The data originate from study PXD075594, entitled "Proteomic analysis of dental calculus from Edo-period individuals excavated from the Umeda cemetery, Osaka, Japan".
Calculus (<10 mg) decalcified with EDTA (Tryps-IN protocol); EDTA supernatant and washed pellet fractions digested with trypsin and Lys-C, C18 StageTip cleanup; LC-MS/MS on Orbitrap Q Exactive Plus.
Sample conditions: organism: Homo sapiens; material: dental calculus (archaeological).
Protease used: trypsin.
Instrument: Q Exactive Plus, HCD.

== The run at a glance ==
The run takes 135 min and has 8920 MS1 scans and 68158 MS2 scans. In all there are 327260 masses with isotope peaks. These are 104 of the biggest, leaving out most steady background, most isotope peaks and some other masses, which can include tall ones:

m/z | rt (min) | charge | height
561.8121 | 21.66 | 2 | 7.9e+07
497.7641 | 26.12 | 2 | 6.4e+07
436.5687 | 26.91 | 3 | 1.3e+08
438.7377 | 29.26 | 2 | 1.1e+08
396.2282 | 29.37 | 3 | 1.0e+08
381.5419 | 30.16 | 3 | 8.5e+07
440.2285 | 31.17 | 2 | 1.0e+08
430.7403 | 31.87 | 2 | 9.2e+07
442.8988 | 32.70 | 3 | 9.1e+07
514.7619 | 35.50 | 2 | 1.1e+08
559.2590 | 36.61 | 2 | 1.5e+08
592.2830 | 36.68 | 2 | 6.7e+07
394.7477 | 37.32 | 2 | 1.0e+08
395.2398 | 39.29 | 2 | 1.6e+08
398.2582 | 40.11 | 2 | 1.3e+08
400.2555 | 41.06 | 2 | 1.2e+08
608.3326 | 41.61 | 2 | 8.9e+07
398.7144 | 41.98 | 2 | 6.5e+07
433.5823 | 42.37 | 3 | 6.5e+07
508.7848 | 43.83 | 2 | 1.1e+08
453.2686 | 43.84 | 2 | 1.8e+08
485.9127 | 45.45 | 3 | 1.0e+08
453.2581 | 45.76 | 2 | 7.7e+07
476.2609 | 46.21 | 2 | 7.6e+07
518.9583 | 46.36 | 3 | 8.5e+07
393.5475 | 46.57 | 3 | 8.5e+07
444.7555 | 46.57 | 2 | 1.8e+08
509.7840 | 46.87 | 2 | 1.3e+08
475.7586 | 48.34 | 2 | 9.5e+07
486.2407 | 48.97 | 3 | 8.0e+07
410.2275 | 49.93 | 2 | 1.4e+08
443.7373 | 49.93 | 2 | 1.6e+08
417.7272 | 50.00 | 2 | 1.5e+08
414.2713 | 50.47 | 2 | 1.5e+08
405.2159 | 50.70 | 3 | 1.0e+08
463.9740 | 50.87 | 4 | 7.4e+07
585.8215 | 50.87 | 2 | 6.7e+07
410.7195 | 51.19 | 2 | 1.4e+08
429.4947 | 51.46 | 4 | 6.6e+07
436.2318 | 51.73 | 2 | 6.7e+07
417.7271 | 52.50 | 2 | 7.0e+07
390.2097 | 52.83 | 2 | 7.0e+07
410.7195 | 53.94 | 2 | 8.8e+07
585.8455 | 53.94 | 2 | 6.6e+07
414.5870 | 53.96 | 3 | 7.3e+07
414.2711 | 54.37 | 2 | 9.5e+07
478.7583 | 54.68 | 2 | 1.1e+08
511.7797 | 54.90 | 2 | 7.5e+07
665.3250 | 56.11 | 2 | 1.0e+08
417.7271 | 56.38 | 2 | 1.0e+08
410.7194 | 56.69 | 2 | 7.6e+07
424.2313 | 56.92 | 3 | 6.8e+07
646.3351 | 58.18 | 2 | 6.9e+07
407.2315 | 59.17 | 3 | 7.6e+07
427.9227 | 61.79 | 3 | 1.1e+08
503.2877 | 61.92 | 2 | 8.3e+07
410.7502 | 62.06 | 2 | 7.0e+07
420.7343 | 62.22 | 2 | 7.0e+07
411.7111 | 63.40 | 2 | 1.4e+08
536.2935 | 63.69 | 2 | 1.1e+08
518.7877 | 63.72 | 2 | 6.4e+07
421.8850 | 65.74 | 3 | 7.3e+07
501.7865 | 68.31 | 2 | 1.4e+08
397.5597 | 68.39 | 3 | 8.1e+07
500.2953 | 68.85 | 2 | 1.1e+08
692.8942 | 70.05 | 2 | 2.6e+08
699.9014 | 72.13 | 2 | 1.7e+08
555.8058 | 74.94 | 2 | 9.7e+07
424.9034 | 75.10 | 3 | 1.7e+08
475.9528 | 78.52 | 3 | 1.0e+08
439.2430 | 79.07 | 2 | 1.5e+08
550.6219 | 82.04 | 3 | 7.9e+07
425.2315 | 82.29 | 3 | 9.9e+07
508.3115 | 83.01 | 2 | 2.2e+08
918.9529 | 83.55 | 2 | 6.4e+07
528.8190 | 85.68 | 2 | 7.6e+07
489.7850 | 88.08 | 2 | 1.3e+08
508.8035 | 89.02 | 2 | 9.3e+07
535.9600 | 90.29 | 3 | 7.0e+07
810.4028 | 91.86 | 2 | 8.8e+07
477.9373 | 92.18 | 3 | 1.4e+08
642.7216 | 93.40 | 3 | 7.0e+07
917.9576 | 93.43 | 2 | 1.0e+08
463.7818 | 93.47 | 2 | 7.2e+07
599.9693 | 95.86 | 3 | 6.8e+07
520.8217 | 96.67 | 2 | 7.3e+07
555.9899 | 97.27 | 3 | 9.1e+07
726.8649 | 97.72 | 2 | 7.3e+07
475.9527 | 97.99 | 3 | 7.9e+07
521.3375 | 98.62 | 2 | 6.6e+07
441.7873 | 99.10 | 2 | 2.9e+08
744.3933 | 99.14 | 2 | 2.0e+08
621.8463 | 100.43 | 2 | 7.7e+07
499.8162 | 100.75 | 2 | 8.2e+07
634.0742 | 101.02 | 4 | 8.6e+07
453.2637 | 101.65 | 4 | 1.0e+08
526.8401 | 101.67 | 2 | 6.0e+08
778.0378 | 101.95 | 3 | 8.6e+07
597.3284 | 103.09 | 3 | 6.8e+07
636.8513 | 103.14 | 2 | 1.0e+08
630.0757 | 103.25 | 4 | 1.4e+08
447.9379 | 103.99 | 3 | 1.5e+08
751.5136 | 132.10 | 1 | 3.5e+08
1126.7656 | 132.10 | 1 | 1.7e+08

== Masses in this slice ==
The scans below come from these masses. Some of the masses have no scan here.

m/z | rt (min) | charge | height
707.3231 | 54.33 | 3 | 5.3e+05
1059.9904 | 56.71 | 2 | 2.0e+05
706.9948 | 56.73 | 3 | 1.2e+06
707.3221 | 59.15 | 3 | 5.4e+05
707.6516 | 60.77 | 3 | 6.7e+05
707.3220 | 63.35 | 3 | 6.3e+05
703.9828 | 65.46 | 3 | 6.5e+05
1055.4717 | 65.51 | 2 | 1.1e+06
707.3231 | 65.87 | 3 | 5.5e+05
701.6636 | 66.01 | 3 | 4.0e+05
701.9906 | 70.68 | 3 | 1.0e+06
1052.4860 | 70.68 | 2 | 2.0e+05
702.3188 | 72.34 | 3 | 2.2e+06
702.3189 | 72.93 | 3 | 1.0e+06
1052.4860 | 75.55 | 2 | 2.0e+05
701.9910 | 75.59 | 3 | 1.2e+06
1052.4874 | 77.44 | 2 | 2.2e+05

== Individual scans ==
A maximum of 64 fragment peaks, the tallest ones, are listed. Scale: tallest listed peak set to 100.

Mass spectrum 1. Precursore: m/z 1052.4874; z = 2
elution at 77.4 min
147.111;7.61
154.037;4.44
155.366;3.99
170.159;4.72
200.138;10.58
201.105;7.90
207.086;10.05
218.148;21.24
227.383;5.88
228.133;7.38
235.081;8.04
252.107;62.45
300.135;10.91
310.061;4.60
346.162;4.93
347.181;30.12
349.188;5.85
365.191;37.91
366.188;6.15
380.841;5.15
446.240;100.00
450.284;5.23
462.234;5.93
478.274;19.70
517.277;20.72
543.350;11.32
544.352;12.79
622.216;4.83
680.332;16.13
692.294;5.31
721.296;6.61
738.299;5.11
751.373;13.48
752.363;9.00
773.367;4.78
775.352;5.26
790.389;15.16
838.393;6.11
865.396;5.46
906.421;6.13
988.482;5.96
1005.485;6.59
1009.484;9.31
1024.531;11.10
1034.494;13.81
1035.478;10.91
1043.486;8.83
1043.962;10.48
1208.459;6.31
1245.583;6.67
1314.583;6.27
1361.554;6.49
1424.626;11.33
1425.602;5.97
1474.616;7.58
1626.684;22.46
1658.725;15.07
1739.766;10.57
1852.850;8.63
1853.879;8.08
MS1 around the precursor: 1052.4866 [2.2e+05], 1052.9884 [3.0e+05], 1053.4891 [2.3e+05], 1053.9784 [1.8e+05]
Leading candidate: HNIISN(deam)ASC(cam)TTNC(cam)LAPMAK 98%
Peak labels: y1 147.111 | y2-H2O 200.138 | y2 218.148 | int NI 228.133 | b2-NH3 235.081 | b2 252.107 | int APM 300.135 | b3-H2O 347.181 | y3 349.188 | b3 365.191 | y4 446.240 | b4 478.274 | y5 517.277 | b6 680.332 | b7 751.373 | y7-NH3 773.367 | y7 790.389 | b8 838.393 | y9 1005.485 | precursor-NH3++ 1043.962 | y13 1424.626 | y15 1626.684 | b15 1658.725 | y16 1739.766 | y17 1852.850

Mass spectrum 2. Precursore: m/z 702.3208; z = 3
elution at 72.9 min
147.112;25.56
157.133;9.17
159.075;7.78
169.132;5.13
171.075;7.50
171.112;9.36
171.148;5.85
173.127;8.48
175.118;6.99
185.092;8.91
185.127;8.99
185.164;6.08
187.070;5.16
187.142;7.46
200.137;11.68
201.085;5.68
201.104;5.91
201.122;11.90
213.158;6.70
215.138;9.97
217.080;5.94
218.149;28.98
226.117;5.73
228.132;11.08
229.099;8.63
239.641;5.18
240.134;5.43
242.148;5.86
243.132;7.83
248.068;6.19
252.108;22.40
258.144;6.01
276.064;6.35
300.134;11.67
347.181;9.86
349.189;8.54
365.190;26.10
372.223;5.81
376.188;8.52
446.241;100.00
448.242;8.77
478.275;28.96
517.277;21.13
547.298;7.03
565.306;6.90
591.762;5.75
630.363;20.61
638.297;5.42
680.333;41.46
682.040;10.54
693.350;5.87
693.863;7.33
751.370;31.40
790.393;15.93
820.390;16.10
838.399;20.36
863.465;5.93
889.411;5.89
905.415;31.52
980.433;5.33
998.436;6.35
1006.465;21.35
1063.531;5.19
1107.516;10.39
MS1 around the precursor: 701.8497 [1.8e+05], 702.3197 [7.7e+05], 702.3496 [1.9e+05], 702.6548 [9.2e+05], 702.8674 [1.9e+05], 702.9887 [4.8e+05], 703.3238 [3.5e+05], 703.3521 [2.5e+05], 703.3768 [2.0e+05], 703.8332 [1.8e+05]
Against scan 1, this peptide measures about 0.98 Da heavier. The peaks in common include scan 1's b7, b8, y1, y2, y3, y4, y5 and y7. Moved by the same mass: scan 1's y9 to 1006.465.
Leading candidate: HNIISN(deam)ASC(cam)TTN(deam)C(cam)LAPMAK 99%
Peak labels: y1 147.112 | int LA-CO 157.133 | int AS 159.075 | int LA 185.127 | int N(deam)A 187.070 | y2-H2O 200.137 | int PM-CO 201.104 | y2-NH3 201.122 | int TN(deam) 217.080 | y2 218.149 | int NI 228.132 | int PM 229.099 | b4++ 239.641 | int SC(cam) 248.068 | b2 252.108 | int N(deam)C(cam) 276.064 | int APM 300.134 | b3-H2O 347.181 | y3 349.189 | b3 365.190 | b7++ 376.188 | y4 446.241 | b4 478.275 | y5 517.277 | b5-H2O 547.298 | b5 565.306 | b11-H2O++ 591.762 | y6 630.363 | b6 680.333 | b7 751.370 | y7 790.393 | b8-H2O 820.390 | b8 838.399 | y8 905.415 | b9 998.436 | y9 1006.465 | y10 1107.516

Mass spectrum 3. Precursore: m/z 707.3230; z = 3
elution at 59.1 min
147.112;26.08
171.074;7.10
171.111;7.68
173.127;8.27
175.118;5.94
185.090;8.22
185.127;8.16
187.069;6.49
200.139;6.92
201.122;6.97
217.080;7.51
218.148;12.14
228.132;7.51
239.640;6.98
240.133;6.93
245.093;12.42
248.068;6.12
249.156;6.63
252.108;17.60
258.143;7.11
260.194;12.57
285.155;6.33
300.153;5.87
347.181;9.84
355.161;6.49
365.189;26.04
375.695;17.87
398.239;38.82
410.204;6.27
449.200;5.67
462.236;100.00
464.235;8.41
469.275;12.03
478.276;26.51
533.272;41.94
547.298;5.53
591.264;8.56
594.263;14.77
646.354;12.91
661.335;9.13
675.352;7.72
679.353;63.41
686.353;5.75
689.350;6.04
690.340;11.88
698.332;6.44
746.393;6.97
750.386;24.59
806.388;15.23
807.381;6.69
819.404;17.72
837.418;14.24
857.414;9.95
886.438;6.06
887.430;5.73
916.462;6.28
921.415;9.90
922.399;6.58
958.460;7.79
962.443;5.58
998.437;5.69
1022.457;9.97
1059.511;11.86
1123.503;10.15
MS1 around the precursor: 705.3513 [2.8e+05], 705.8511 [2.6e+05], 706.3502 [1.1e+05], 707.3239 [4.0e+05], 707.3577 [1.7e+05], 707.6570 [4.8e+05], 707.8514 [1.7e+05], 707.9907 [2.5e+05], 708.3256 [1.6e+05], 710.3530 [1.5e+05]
Compared with scan 2, this peptide measures about 15.01 Da heavier. Recurring here: that scan's b2, b3, b4, b4++, y1 and y2.
Leading candidate: HNIISNASC(cam)TTN(deam)C(cam)LAP(ox)MAK 70%; else HNIISNASC(cam)TTN(deam)C(cam)LAPM(ox)AK 25%
Localization is not certain.
Peak labels, taking the likeliest candidate: y1 147.112 | int AP(ox) 185.090 | int LA 185.127 | y2-H2O 200.139 | y2-NH3 201.122 | int TN(deam) 217.080 | y2 218.148 | int NI 228.132 | b4++ 239.640 | int P(ox)M 245.093 | int SC(cam) 248.068 | b2 252.108 | b3-H2O 347.181 | b3 365.189 | b7++ 375.695 | b8-H2O++ 410.204 | y4 462.236 | b4 478.276 | y5 533.272 | b5-H2O 547.298 | b11-H2O++ 591.264 | y6 646.354 | b6-H2O 661.335 | b6 679.353 | b7 750.386 | y7 806.388 | b8-H2O 819.404 | b8 837.418 | y8 921.415 | y9 1022.457 | y10 1123.503

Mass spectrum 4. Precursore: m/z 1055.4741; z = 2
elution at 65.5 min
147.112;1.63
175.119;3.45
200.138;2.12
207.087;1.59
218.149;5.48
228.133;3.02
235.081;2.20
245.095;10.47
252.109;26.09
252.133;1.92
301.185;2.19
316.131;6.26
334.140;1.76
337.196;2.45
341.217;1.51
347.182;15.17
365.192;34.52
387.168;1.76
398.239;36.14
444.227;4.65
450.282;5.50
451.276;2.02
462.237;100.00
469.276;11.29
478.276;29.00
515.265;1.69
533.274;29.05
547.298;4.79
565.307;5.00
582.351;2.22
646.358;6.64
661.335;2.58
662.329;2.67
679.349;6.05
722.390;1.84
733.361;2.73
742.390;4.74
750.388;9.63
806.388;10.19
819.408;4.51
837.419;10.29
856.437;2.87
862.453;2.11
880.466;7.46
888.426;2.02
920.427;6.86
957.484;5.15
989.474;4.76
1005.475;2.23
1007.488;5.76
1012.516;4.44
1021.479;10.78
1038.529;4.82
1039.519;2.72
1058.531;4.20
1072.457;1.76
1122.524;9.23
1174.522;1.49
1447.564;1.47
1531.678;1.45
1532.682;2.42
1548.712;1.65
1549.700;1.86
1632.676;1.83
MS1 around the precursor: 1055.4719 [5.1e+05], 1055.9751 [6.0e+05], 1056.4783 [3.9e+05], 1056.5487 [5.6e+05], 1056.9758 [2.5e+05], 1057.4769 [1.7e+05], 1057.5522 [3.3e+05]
Compared with scan 2, this peptide measures about 4.99 Da heavier. The peaks in common include scan 2's b2, b3, b4, b5, y1 and y2.
Leading candidate: HNIISNASC(triox)TTNC(cam)LAP(ox)MAK 85%
Peak labels: y1 147.112 | y2-H2O 200.138 | y2 218.149 | int NI 228.133 | b2-NH3 235.081 | int P(ox)M 245.095 | b2 252.109 | int AP(ox)M 316.131 | a3 337.196 | int NII 341.217 | b3-H2O 347.182 | b3 365.192 | int AP(ox)MA 387.168 | y4-H2O 444.227 | a4 450.282 | y4 462.237 | b4 478.276 | y5 533.274 | b5-H2O 547.298 | b5 565.307 | y6 646.358 | b6-H2O 661.335 | b6-NH3 662.329 | b6 679.349 | a7 722.390 | b7-NH3 733.361 | b7 750.388 | y7 806.388 | b8-H2O 819.408 | b8 837.419 | y8 920.427 | y9 1021.479 | y10 1122.524 | b13-NH3 1447.564 | y15 1632.676

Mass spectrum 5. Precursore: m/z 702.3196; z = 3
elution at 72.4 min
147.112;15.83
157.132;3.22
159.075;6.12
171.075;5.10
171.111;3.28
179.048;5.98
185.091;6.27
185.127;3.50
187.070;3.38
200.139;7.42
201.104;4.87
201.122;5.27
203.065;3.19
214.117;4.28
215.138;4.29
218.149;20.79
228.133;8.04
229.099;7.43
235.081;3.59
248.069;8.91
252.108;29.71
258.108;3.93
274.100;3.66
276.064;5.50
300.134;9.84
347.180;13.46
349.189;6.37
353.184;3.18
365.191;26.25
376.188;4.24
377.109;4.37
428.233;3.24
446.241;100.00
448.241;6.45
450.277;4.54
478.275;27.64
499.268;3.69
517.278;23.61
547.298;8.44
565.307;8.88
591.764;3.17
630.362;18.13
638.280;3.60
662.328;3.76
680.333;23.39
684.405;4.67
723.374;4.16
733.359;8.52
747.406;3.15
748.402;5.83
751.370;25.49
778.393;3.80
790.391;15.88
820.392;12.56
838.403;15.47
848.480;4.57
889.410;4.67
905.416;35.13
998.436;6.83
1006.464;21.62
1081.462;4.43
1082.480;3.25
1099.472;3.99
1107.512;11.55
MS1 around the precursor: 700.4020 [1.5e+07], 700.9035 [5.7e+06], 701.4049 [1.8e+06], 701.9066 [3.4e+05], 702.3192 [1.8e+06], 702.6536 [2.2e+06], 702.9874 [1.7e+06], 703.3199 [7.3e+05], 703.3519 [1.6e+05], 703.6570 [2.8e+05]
Same precursor as scan 2 and at about the same time. The peaks in common include scan 2's y3, y4, y5, y6, y7, y8, y9 and y10.
Leading candidate: HNIISN(deam)ASC(cam)TTN(deam)C(cam)LAPMAK 99%
Peak labels: y1 147.112 | int LA-CO 157.132 | int AS 159.075 | int LA 185.127 | int N(deam)A 187.070 | y2-H2O 200.139 | int PM-CO 201.104 | y2-NH3 201.122 | int SN(deam) 203.065 | y2 218.149 | int NI 228.133 | int PM 229.099 | b2-NH3 235.081 | int SC(cam) 248.069 | b2 252.108 | int SN(deam)A 274.100 | int N(deam)C(cam) 276.064 | int APM 300.134 | b3-H2O 347.180 | y3 349.189 | b3 365.191 | b7++ 376.188 | int TN(deam)C(cam) 377.109 | y4-H2O 428.233 | y4 446.241 | a4 450.277 | b4 478.275 | y5 517.278 | b5-H2O 547.298 | b5 565.307 | b11-H2O++ 591.764 | y6 630.362 | b6-H2O 662.328 | b6 680.333 | a7 723.374 | b7-H2O 733.359 | b7 751.370 | y7 790.391 | b8-H2O 820.392 | b8 838.403 | y8 905.416 | b9 998.436 | y9 1006.464 | b10-H2O 1081.462 | b10 1099.472 | y10 1107.512

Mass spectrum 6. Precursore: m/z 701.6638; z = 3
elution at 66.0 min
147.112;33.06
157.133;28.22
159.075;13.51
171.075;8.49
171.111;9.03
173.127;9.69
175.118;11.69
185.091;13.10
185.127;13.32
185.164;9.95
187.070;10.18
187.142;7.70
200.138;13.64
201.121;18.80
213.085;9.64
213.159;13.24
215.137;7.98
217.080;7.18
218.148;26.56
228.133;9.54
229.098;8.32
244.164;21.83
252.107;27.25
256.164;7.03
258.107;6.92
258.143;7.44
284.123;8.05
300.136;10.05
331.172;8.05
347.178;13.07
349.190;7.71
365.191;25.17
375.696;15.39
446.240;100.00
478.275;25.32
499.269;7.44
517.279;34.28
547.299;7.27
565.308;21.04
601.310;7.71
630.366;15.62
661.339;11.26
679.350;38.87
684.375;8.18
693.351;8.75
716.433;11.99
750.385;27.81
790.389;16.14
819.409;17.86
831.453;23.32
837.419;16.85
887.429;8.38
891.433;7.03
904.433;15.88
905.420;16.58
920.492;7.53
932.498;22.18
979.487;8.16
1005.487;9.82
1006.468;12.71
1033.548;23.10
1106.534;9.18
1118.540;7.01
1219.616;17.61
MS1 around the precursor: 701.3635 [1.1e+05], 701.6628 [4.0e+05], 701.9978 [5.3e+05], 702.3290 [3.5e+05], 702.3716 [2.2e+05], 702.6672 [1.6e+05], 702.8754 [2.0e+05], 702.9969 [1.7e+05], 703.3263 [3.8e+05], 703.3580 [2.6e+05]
Relative to scan 1, this peptide measures about 0.99 Da lighter. The peaks in common include scan 1's b4, y1, y2, y3, y4, y5, y7 and y9. Moved by the same mass: that scan's b6 to 679.350, b7 to 750.385, b8 to 837.419.
Leading candidate: HNIISNASC(cam)TTNC(cam)LAPMAK 99%
Peak labels: y1 147.112 | int LA-CO 157.133 | int AS 159.075 | int LA 185.127 | y2-H2O 200.138 | y2-NH3 201.121 | y2 218.148 | int NI 228.133 | int PM 229.098 | b2 252.107 | int APM 300.136 | b6-H2O++ 331.172 | b3-H2O 347.178 | y3 349.190 | b3 365.191 | b7++ 375.696 | y4 446.240 | b4 478.275 | y5 517.279 | b5-H2O 547.299 | b5 565.308 | y6 630.366 | b6-H2O 661.339 | b6 679.350 | b7 750.385 | y7 790.389 | b8-H2O 819.409 | b8 837.419 | y8 904.433 | y9 1005.487 | y10 1106.534

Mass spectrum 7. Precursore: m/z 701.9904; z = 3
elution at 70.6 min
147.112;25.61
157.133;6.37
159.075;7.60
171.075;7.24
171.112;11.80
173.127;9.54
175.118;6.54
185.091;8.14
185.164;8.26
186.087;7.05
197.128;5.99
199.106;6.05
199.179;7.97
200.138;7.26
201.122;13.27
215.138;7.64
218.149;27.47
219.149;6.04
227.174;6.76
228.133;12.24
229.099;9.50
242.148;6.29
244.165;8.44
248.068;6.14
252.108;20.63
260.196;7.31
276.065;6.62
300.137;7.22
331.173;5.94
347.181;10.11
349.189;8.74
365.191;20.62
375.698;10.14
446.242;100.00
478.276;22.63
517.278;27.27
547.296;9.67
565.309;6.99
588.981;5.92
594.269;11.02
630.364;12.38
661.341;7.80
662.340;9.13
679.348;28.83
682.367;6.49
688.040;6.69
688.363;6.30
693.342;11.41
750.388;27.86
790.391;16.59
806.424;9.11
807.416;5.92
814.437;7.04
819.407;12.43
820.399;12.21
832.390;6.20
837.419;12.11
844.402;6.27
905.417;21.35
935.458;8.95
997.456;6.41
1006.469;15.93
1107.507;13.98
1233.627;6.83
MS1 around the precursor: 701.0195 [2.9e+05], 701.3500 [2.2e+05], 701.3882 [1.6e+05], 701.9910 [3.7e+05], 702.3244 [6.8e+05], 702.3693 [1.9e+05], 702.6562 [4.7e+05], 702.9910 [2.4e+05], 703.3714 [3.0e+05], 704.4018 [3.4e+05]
The same neutral mass as scan 1, in a different charge state, but 7 min earlier. A modification may sit on another residue here, which would move the fragments between the two sites. Shared peaks include scan 1's b3, b4, y1, y2, y3, y4, y5 and y7.
Leading candidate: HNIISNASC(cam)TTN(deam)C(cam)LAPMAK 99%
Peak labels: y1 147.112 | int AS 159.075 | int NA 186.087 | int II-CO 199.179 | y2-H2O 200.138 | y2-NH3 201.122 | y2 218.149 | int II 227.174 | int NI 228.133 | int PM 229.099 | int SC(cam) 248.068 | b2 252.108 | int N(deam)C(cam) 276.065 | int APM 300.137 | b6-H2O++ 331.173 | b3-H2O 347.181 | y3 349.189 | b3 365.191 | b7++ 375.698 | y4 446.242 | b4 478.276 | y5 517.278 | b5-H2O 547.296 | b5 565.309 | y6 630.364 | b6-H2O 661.341 | b6 679.348 | b7 750.388 | y7 790.391 | b8-H2O 819.407 | b8-NH3 820.399 | b8 837.419 | y8 905.417 | b9 997.456 | y9 1006.469 | y10 1107.507

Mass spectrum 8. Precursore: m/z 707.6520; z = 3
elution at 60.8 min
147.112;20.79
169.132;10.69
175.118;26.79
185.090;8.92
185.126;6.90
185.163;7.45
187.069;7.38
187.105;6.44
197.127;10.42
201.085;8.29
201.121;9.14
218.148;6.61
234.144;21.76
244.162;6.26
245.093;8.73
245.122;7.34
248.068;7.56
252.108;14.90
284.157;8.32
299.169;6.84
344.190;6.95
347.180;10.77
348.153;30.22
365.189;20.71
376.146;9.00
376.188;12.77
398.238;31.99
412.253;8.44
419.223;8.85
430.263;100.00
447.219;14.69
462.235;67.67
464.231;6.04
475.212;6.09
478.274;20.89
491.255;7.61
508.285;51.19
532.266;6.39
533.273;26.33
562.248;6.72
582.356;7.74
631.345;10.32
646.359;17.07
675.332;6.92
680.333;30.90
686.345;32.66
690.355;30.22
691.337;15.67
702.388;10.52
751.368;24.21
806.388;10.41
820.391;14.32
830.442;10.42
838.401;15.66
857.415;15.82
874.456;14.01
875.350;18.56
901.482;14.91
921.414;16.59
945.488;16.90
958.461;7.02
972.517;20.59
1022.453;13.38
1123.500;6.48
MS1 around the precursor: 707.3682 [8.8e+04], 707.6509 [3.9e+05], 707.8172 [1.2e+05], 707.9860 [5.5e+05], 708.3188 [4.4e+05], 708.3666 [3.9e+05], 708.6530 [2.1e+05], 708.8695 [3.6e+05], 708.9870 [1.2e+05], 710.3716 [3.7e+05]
Against scan 2, this peptide measures about 15.99 Da heavier. Shared peaks include that scan's b3, b4, b6, b7, b7++, b8, y1 and y2. Shifted by that mass: scan 2's y4 to 462.235, y5 to 533.273, y6 to 646.359, y7 to 806.388, y8 to 921.414.
Leading candidate: HNIISN(deam)ASC(cam)TTN(deam)C(cam)LAP(ox)MAK 85%; else HNIISN(deam)ASC(cam)TTN(deam)C(cam)LAPM(ox)AK 15%
Localization is not certain.
Peak labels, taking the likeliest candidate: y1 147.112 | y2-NH3 201.121 | y2 218.148 | b2 252.108 | b3-H2O 347.180 | b3 365.189 | b7++ 376.188 | y4 462.235 | b4 478.274 | y5 533.273 | y6 646.359 | b6 680.333 | b7 751.368 | y7 806.388 | b8-H2O 820.391 | b8 838.401 | y8 921.414 | y9 1022.453 | y10 1123.500

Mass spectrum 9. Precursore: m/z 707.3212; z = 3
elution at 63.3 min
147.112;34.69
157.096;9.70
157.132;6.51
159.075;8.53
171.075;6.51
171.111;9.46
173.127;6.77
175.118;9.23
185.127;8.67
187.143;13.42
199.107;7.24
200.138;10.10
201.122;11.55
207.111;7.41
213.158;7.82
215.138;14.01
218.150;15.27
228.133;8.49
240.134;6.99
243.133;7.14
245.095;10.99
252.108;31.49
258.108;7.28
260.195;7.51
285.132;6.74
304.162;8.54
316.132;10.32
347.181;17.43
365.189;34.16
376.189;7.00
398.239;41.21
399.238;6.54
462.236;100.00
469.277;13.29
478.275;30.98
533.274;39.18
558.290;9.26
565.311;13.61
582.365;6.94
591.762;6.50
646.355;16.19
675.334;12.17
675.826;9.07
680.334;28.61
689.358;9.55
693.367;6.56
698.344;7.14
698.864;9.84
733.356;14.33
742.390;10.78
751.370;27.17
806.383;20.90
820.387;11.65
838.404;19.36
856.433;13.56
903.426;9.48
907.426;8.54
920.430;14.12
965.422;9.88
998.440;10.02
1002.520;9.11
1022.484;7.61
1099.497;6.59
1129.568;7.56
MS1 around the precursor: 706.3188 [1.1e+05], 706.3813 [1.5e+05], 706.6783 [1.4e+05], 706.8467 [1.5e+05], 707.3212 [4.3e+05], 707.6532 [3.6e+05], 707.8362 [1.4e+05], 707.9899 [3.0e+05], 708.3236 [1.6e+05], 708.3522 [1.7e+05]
Compared with scan 8, the neutral mass is about 0.99 Da lighter. The peaks in common include that scan's b7++, b8, y1, y2, y4, y5, y6 and y7. Shifted by that mass: that scan's y8 to 920.430.
Leading candidate: HNIISN(deam)ASC(cam)TTNC(cam)LAP(ox)MAK 90%; else HNIISN(deam)ASC(cam)TTNC(cam)LAPM(ox)AK 10%
Localization is not certain.
Peak labels, taking the likeliest candidate: y1 147.112 | int LA-CO 157.132 | int AS 159.075 | int LA 185.127 | y2-H2O 200.138 | y2-NH3 201.122 | y2 218.150 | int NI 228.133 | int P(ox)M 245.095 | b2 252.108 | int AP(ox)M 316.132 | b3-H2O 347.181 | b3 365.189 | b7++ 376.189 | y4 462.236 | b4 478.275 | y5 533.274 | b5 565.311 | b11-H2O++ 591.762 | y6 646.355 | b6 680.334 | b7-H2O 733.356 | b7 751.370 | y7 806.383 | b8-H2O 820.387 | b8 838.404 | y8 920.430 | b9 998.440

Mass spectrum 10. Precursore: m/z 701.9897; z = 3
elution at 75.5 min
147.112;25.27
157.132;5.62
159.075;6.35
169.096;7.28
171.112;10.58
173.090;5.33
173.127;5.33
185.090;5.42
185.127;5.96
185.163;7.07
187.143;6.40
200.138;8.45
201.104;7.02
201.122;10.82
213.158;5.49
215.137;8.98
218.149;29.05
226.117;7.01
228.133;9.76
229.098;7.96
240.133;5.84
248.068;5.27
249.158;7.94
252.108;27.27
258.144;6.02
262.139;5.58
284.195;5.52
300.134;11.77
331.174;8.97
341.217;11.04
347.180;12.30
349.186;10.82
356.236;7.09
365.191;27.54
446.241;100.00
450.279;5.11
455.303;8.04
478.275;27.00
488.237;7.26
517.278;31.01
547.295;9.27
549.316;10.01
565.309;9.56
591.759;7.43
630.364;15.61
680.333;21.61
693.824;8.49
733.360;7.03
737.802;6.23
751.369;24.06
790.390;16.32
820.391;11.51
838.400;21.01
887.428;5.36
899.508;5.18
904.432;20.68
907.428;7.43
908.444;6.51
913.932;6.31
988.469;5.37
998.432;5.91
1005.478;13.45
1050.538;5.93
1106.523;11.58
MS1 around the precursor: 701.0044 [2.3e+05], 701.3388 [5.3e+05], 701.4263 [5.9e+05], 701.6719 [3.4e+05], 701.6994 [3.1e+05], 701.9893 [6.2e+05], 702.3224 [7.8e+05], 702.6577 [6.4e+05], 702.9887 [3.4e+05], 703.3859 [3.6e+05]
Same precursor as scan 7, but 5 min later. A modification may sit on another residue here, which would move the fragments between the two sites. Recurring here: that scan's b5, y1, y2, y3, y4, y5, y6 and y7.
Leading candidate: HNIISN(deam)ASC(cam)TTNC(cam)LAPMAK 99%
Peak labels: y1 147.112 | int LA-CO 157.132 | int AS 159.075 | int AP 169.096 | int LA 185.127 | y2-H2O 200.138 | int PM-CO 201.104 | y2-NH3 201.122 | y2 218.149 | int NI 228.133 | int PM 229.098 | int SC(cam) 248.068 | b2 252.108 | int APM 300.134 | int NII 341.217 | b3-H2O 347.180 | y3 349.186 | b3 365.191 | y4 446.241 | a4 450.279 | b4 478.275 | y5 517.278 | b5-H2O 547.295 | b5 565.309 | b11-H2O++ 591.759 | y6 630.364 | b6 680.333 | b7-H2O 733.360 | b13++ 737.802 | b7 751.369 | y7 790.390 | b8-H2O 820.391 | b8 838.400 | y8 904.432 | b9 998.432 | y9 1005.478 | y10 1106.523

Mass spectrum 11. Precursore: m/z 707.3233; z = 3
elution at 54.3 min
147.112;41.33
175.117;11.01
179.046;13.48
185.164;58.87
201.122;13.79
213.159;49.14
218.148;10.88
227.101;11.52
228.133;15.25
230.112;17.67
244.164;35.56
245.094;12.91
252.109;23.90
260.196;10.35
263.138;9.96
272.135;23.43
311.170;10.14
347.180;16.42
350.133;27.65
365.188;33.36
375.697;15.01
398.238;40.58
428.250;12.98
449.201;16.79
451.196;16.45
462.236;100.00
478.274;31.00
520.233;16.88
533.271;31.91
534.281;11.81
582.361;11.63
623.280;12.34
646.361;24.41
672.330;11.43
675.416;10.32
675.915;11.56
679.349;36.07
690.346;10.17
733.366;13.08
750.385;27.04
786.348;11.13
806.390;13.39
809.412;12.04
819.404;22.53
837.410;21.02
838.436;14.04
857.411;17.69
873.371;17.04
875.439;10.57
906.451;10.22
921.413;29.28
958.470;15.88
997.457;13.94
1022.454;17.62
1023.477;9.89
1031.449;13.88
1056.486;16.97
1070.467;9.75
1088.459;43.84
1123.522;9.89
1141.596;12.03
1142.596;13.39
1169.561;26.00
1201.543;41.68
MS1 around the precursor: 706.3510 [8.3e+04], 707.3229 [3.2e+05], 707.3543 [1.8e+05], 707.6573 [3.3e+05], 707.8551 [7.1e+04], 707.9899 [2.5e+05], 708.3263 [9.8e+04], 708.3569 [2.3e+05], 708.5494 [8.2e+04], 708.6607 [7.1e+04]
The same precursor as scan 9, but 9 min earlier. A modification may sit on another residue here, which would move the fragments between the two sites. The peaks in common include that scan's b3, b4, y1, y2, y4, y5, y6 and y7.
Leading candidate: HNIISNASC(cam)TTN(deam)C(cam)LAP(ox)MAK 80%; else HNIISNASC(cam)TTN(deam)C(cam)LAPM(ox)AK 15%
Localization is not certain.
Peak labels, taking the likeliest candidate: y1 147.112 | y2-NH3 201.122 | y2 218.148 | int NI 228.133 | int P(ox)M 245.094 | b2 252.109 | b3-H2O 347.180 | b3 365.188 | b7++ 375.697 | int NIIS 428.250 | y4 462.236 | b4 478.274 | y5 533.271 | y6 646.361 | b6 679.349 | b7-NH3 733.366 | b7 750.385 | y7 806.390 | b8-H2O 819.404 | b8 837.410 | y8 921.413 | b9 997.457 | y9 1022.454 | y10 1123.522

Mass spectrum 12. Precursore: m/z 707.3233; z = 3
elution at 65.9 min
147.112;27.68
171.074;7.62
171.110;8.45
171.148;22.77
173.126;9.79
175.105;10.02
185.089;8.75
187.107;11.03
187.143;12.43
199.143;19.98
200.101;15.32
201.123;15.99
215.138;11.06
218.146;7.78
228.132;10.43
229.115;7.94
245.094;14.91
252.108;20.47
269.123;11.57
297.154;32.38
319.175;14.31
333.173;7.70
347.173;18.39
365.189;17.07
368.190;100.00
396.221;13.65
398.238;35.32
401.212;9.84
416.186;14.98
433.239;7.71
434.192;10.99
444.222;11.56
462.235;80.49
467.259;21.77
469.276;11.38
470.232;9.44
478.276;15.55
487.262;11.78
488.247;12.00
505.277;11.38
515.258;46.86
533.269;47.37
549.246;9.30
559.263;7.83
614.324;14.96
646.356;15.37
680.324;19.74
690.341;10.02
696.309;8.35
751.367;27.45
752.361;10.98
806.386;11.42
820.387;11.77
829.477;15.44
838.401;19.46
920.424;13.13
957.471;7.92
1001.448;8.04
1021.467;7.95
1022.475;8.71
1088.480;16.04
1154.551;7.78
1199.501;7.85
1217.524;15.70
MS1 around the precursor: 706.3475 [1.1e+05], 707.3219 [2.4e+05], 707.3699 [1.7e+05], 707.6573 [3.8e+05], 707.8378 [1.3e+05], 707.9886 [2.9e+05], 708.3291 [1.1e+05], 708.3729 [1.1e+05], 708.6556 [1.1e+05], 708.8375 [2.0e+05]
The same precursor as scan 9, but 3 min later. Recurring here: that scan's b8, y1, y2, y4, y5, y6, y7 and y8.
Leading candidate: HNIISN(deam)ASC(cam)TTNC(cam)LAP(ox)MAK 75%; else HNIISN(deam)ASC(cam)TTNC(cam)LAPM(ox)AK 25%
Localization is not certain.
Peak labels, taking the likeliest candidate: y1 147.112 | y2-NH3 201.123 | y2 218.146 | b2 252.108 | b3 365.189 | y4-H2O 444.222 | y4 462.235 | b4 478.276 | y5 533.269 | y6 646.356 | b6 680.324 | b7 751.367 | y7 806.386 | b8-H2O 820.387 | b8 838.401 | y8 920.424 | y9 1021.467 | y9 iso1 1022.475

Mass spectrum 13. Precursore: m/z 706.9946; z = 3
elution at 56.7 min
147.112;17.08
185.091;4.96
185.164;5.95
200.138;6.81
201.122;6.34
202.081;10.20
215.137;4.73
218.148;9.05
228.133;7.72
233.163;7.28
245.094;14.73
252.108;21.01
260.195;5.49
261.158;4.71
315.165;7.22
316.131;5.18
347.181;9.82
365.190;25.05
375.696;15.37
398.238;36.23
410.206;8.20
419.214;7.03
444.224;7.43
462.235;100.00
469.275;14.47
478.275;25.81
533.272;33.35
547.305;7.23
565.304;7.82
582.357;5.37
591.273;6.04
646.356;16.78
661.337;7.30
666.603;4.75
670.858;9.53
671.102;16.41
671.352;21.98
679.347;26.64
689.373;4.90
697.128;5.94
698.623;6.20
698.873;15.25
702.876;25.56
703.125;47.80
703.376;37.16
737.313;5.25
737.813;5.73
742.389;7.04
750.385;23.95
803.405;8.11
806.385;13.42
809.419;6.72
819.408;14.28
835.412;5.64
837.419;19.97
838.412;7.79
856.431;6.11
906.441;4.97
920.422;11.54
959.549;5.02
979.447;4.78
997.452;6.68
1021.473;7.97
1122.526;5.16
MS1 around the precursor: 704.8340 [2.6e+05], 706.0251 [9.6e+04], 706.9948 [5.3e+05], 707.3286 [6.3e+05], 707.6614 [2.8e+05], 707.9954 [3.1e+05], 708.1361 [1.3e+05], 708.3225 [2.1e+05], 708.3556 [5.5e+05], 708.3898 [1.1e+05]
Relative to scan 9, the neutral mass is about 0.98 Da lighter. Shared peaks include scan 9's b5, y1, y2, y4, y5, y6, y7 and y8. Shifted by that mass, divided by the ion's charge: scan 9's b6 to 679.347, b7 to 750.385, b7++ to 375.696, b8 to 837.419, b9 to 997.452.
Leading candidate: HNIISNASC(cam)TTNC(cam)LAPM(ox)AK 98%
Peak labels: y1 147.112 | y2-H2O 200.138 | y2-NH3 201.122 | int SN 202.081 | y2 218.148 | int NI 228.133 | int PM(ox) 245.094 | b2 252.108 | y6-NH3++ 315.165 | int APM(ox) 316.131 | b3-H2O 347.181 | b3 365.190 | b7++ 375.696 | y4-CH4SO 398.238 | b8-H2O++ 410.206 | b8++ 419.214 | y4-H2O 444.224 | y4 462.235 | y5-CH4SO 469.275 | b4 478.275 | y5 533.272 | b5 565.304 | y6-CH4SO 582.357 | b11-H2O++ 591.273 | y6 646.356 | b6-H2O 661.337 | b6 679.347 | b13++ 737.313 | b13++ iso1 737.813 | y7-CH4SO 742.389 | b7 750.385 | y7 806.385 | a8 809.419 | b8-H2O 819.408 | b8 837.419 | y8-CH4SO 856.431 | y8 920.422 | b9-H2O 979.447 | b9 997.452 | y9 1021.473 | y10 1122.526

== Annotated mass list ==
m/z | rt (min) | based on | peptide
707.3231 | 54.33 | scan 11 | HNIISNASC(cam)TTN(deam)C(cam)LAP(ox)MAK (site uncertain)
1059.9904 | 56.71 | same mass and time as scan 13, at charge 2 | HNIISNASC(cam)TTNC(cam)LAPM(ox)AK
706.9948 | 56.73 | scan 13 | HNIISNASC(cam)TTNC(cam)LAPM(ox)AK
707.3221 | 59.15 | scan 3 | HNIISNASC(cam)TTN(deam)C(cam)LAP(ox)MAK (site uncertain)
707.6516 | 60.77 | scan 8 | HNIISN(deam)ASC(cam)TTN(deam)C(cam)LAP(ox)MAK (site uncertain)
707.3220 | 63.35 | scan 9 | HNIISN(deam)ASC(cam)TTNC(cam)LAP(ox)MAK (site uncertain)
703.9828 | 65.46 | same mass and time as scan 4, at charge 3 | HNIISNASC(triox)TTNC(cam)LAP(ox)MAK
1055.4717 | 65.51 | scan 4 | HNIISNASC(triox)TTNC(cam)LAP(ox)MAK
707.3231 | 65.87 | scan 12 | HNIISN(deam)ASC(cam)TTNC(cam)LAP(ox)MAK (site uncertain)
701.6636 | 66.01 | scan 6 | HNIISNASC(cam)TTNC(cam)LAPMAK
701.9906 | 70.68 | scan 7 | HNIISNASC(cam)TTN(deam)C(cam)LAPMAK
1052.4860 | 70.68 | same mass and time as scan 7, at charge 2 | HNIISNASC(cam)TTN(deam)C(cam)LAPMAK
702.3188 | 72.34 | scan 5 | HNIISN(deam)ASC(cam)TTN(deam)C(cam)LAPMAK
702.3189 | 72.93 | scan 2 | HNIISN(deam)ASC(cam)TTN(deam)C(cam)LAPMAK
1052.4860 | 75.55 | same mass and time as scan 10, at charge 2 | HNIISN(deam)ASC(cam)TTNC(cam)LAPMAK
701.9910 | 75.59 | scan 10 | HNIISN(deam)ASC(cam)TTNC(cam)LAPMAK
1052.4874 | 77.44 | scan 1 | HNIISN(deam)ASC(cam)TTNC(cam)LAPMAK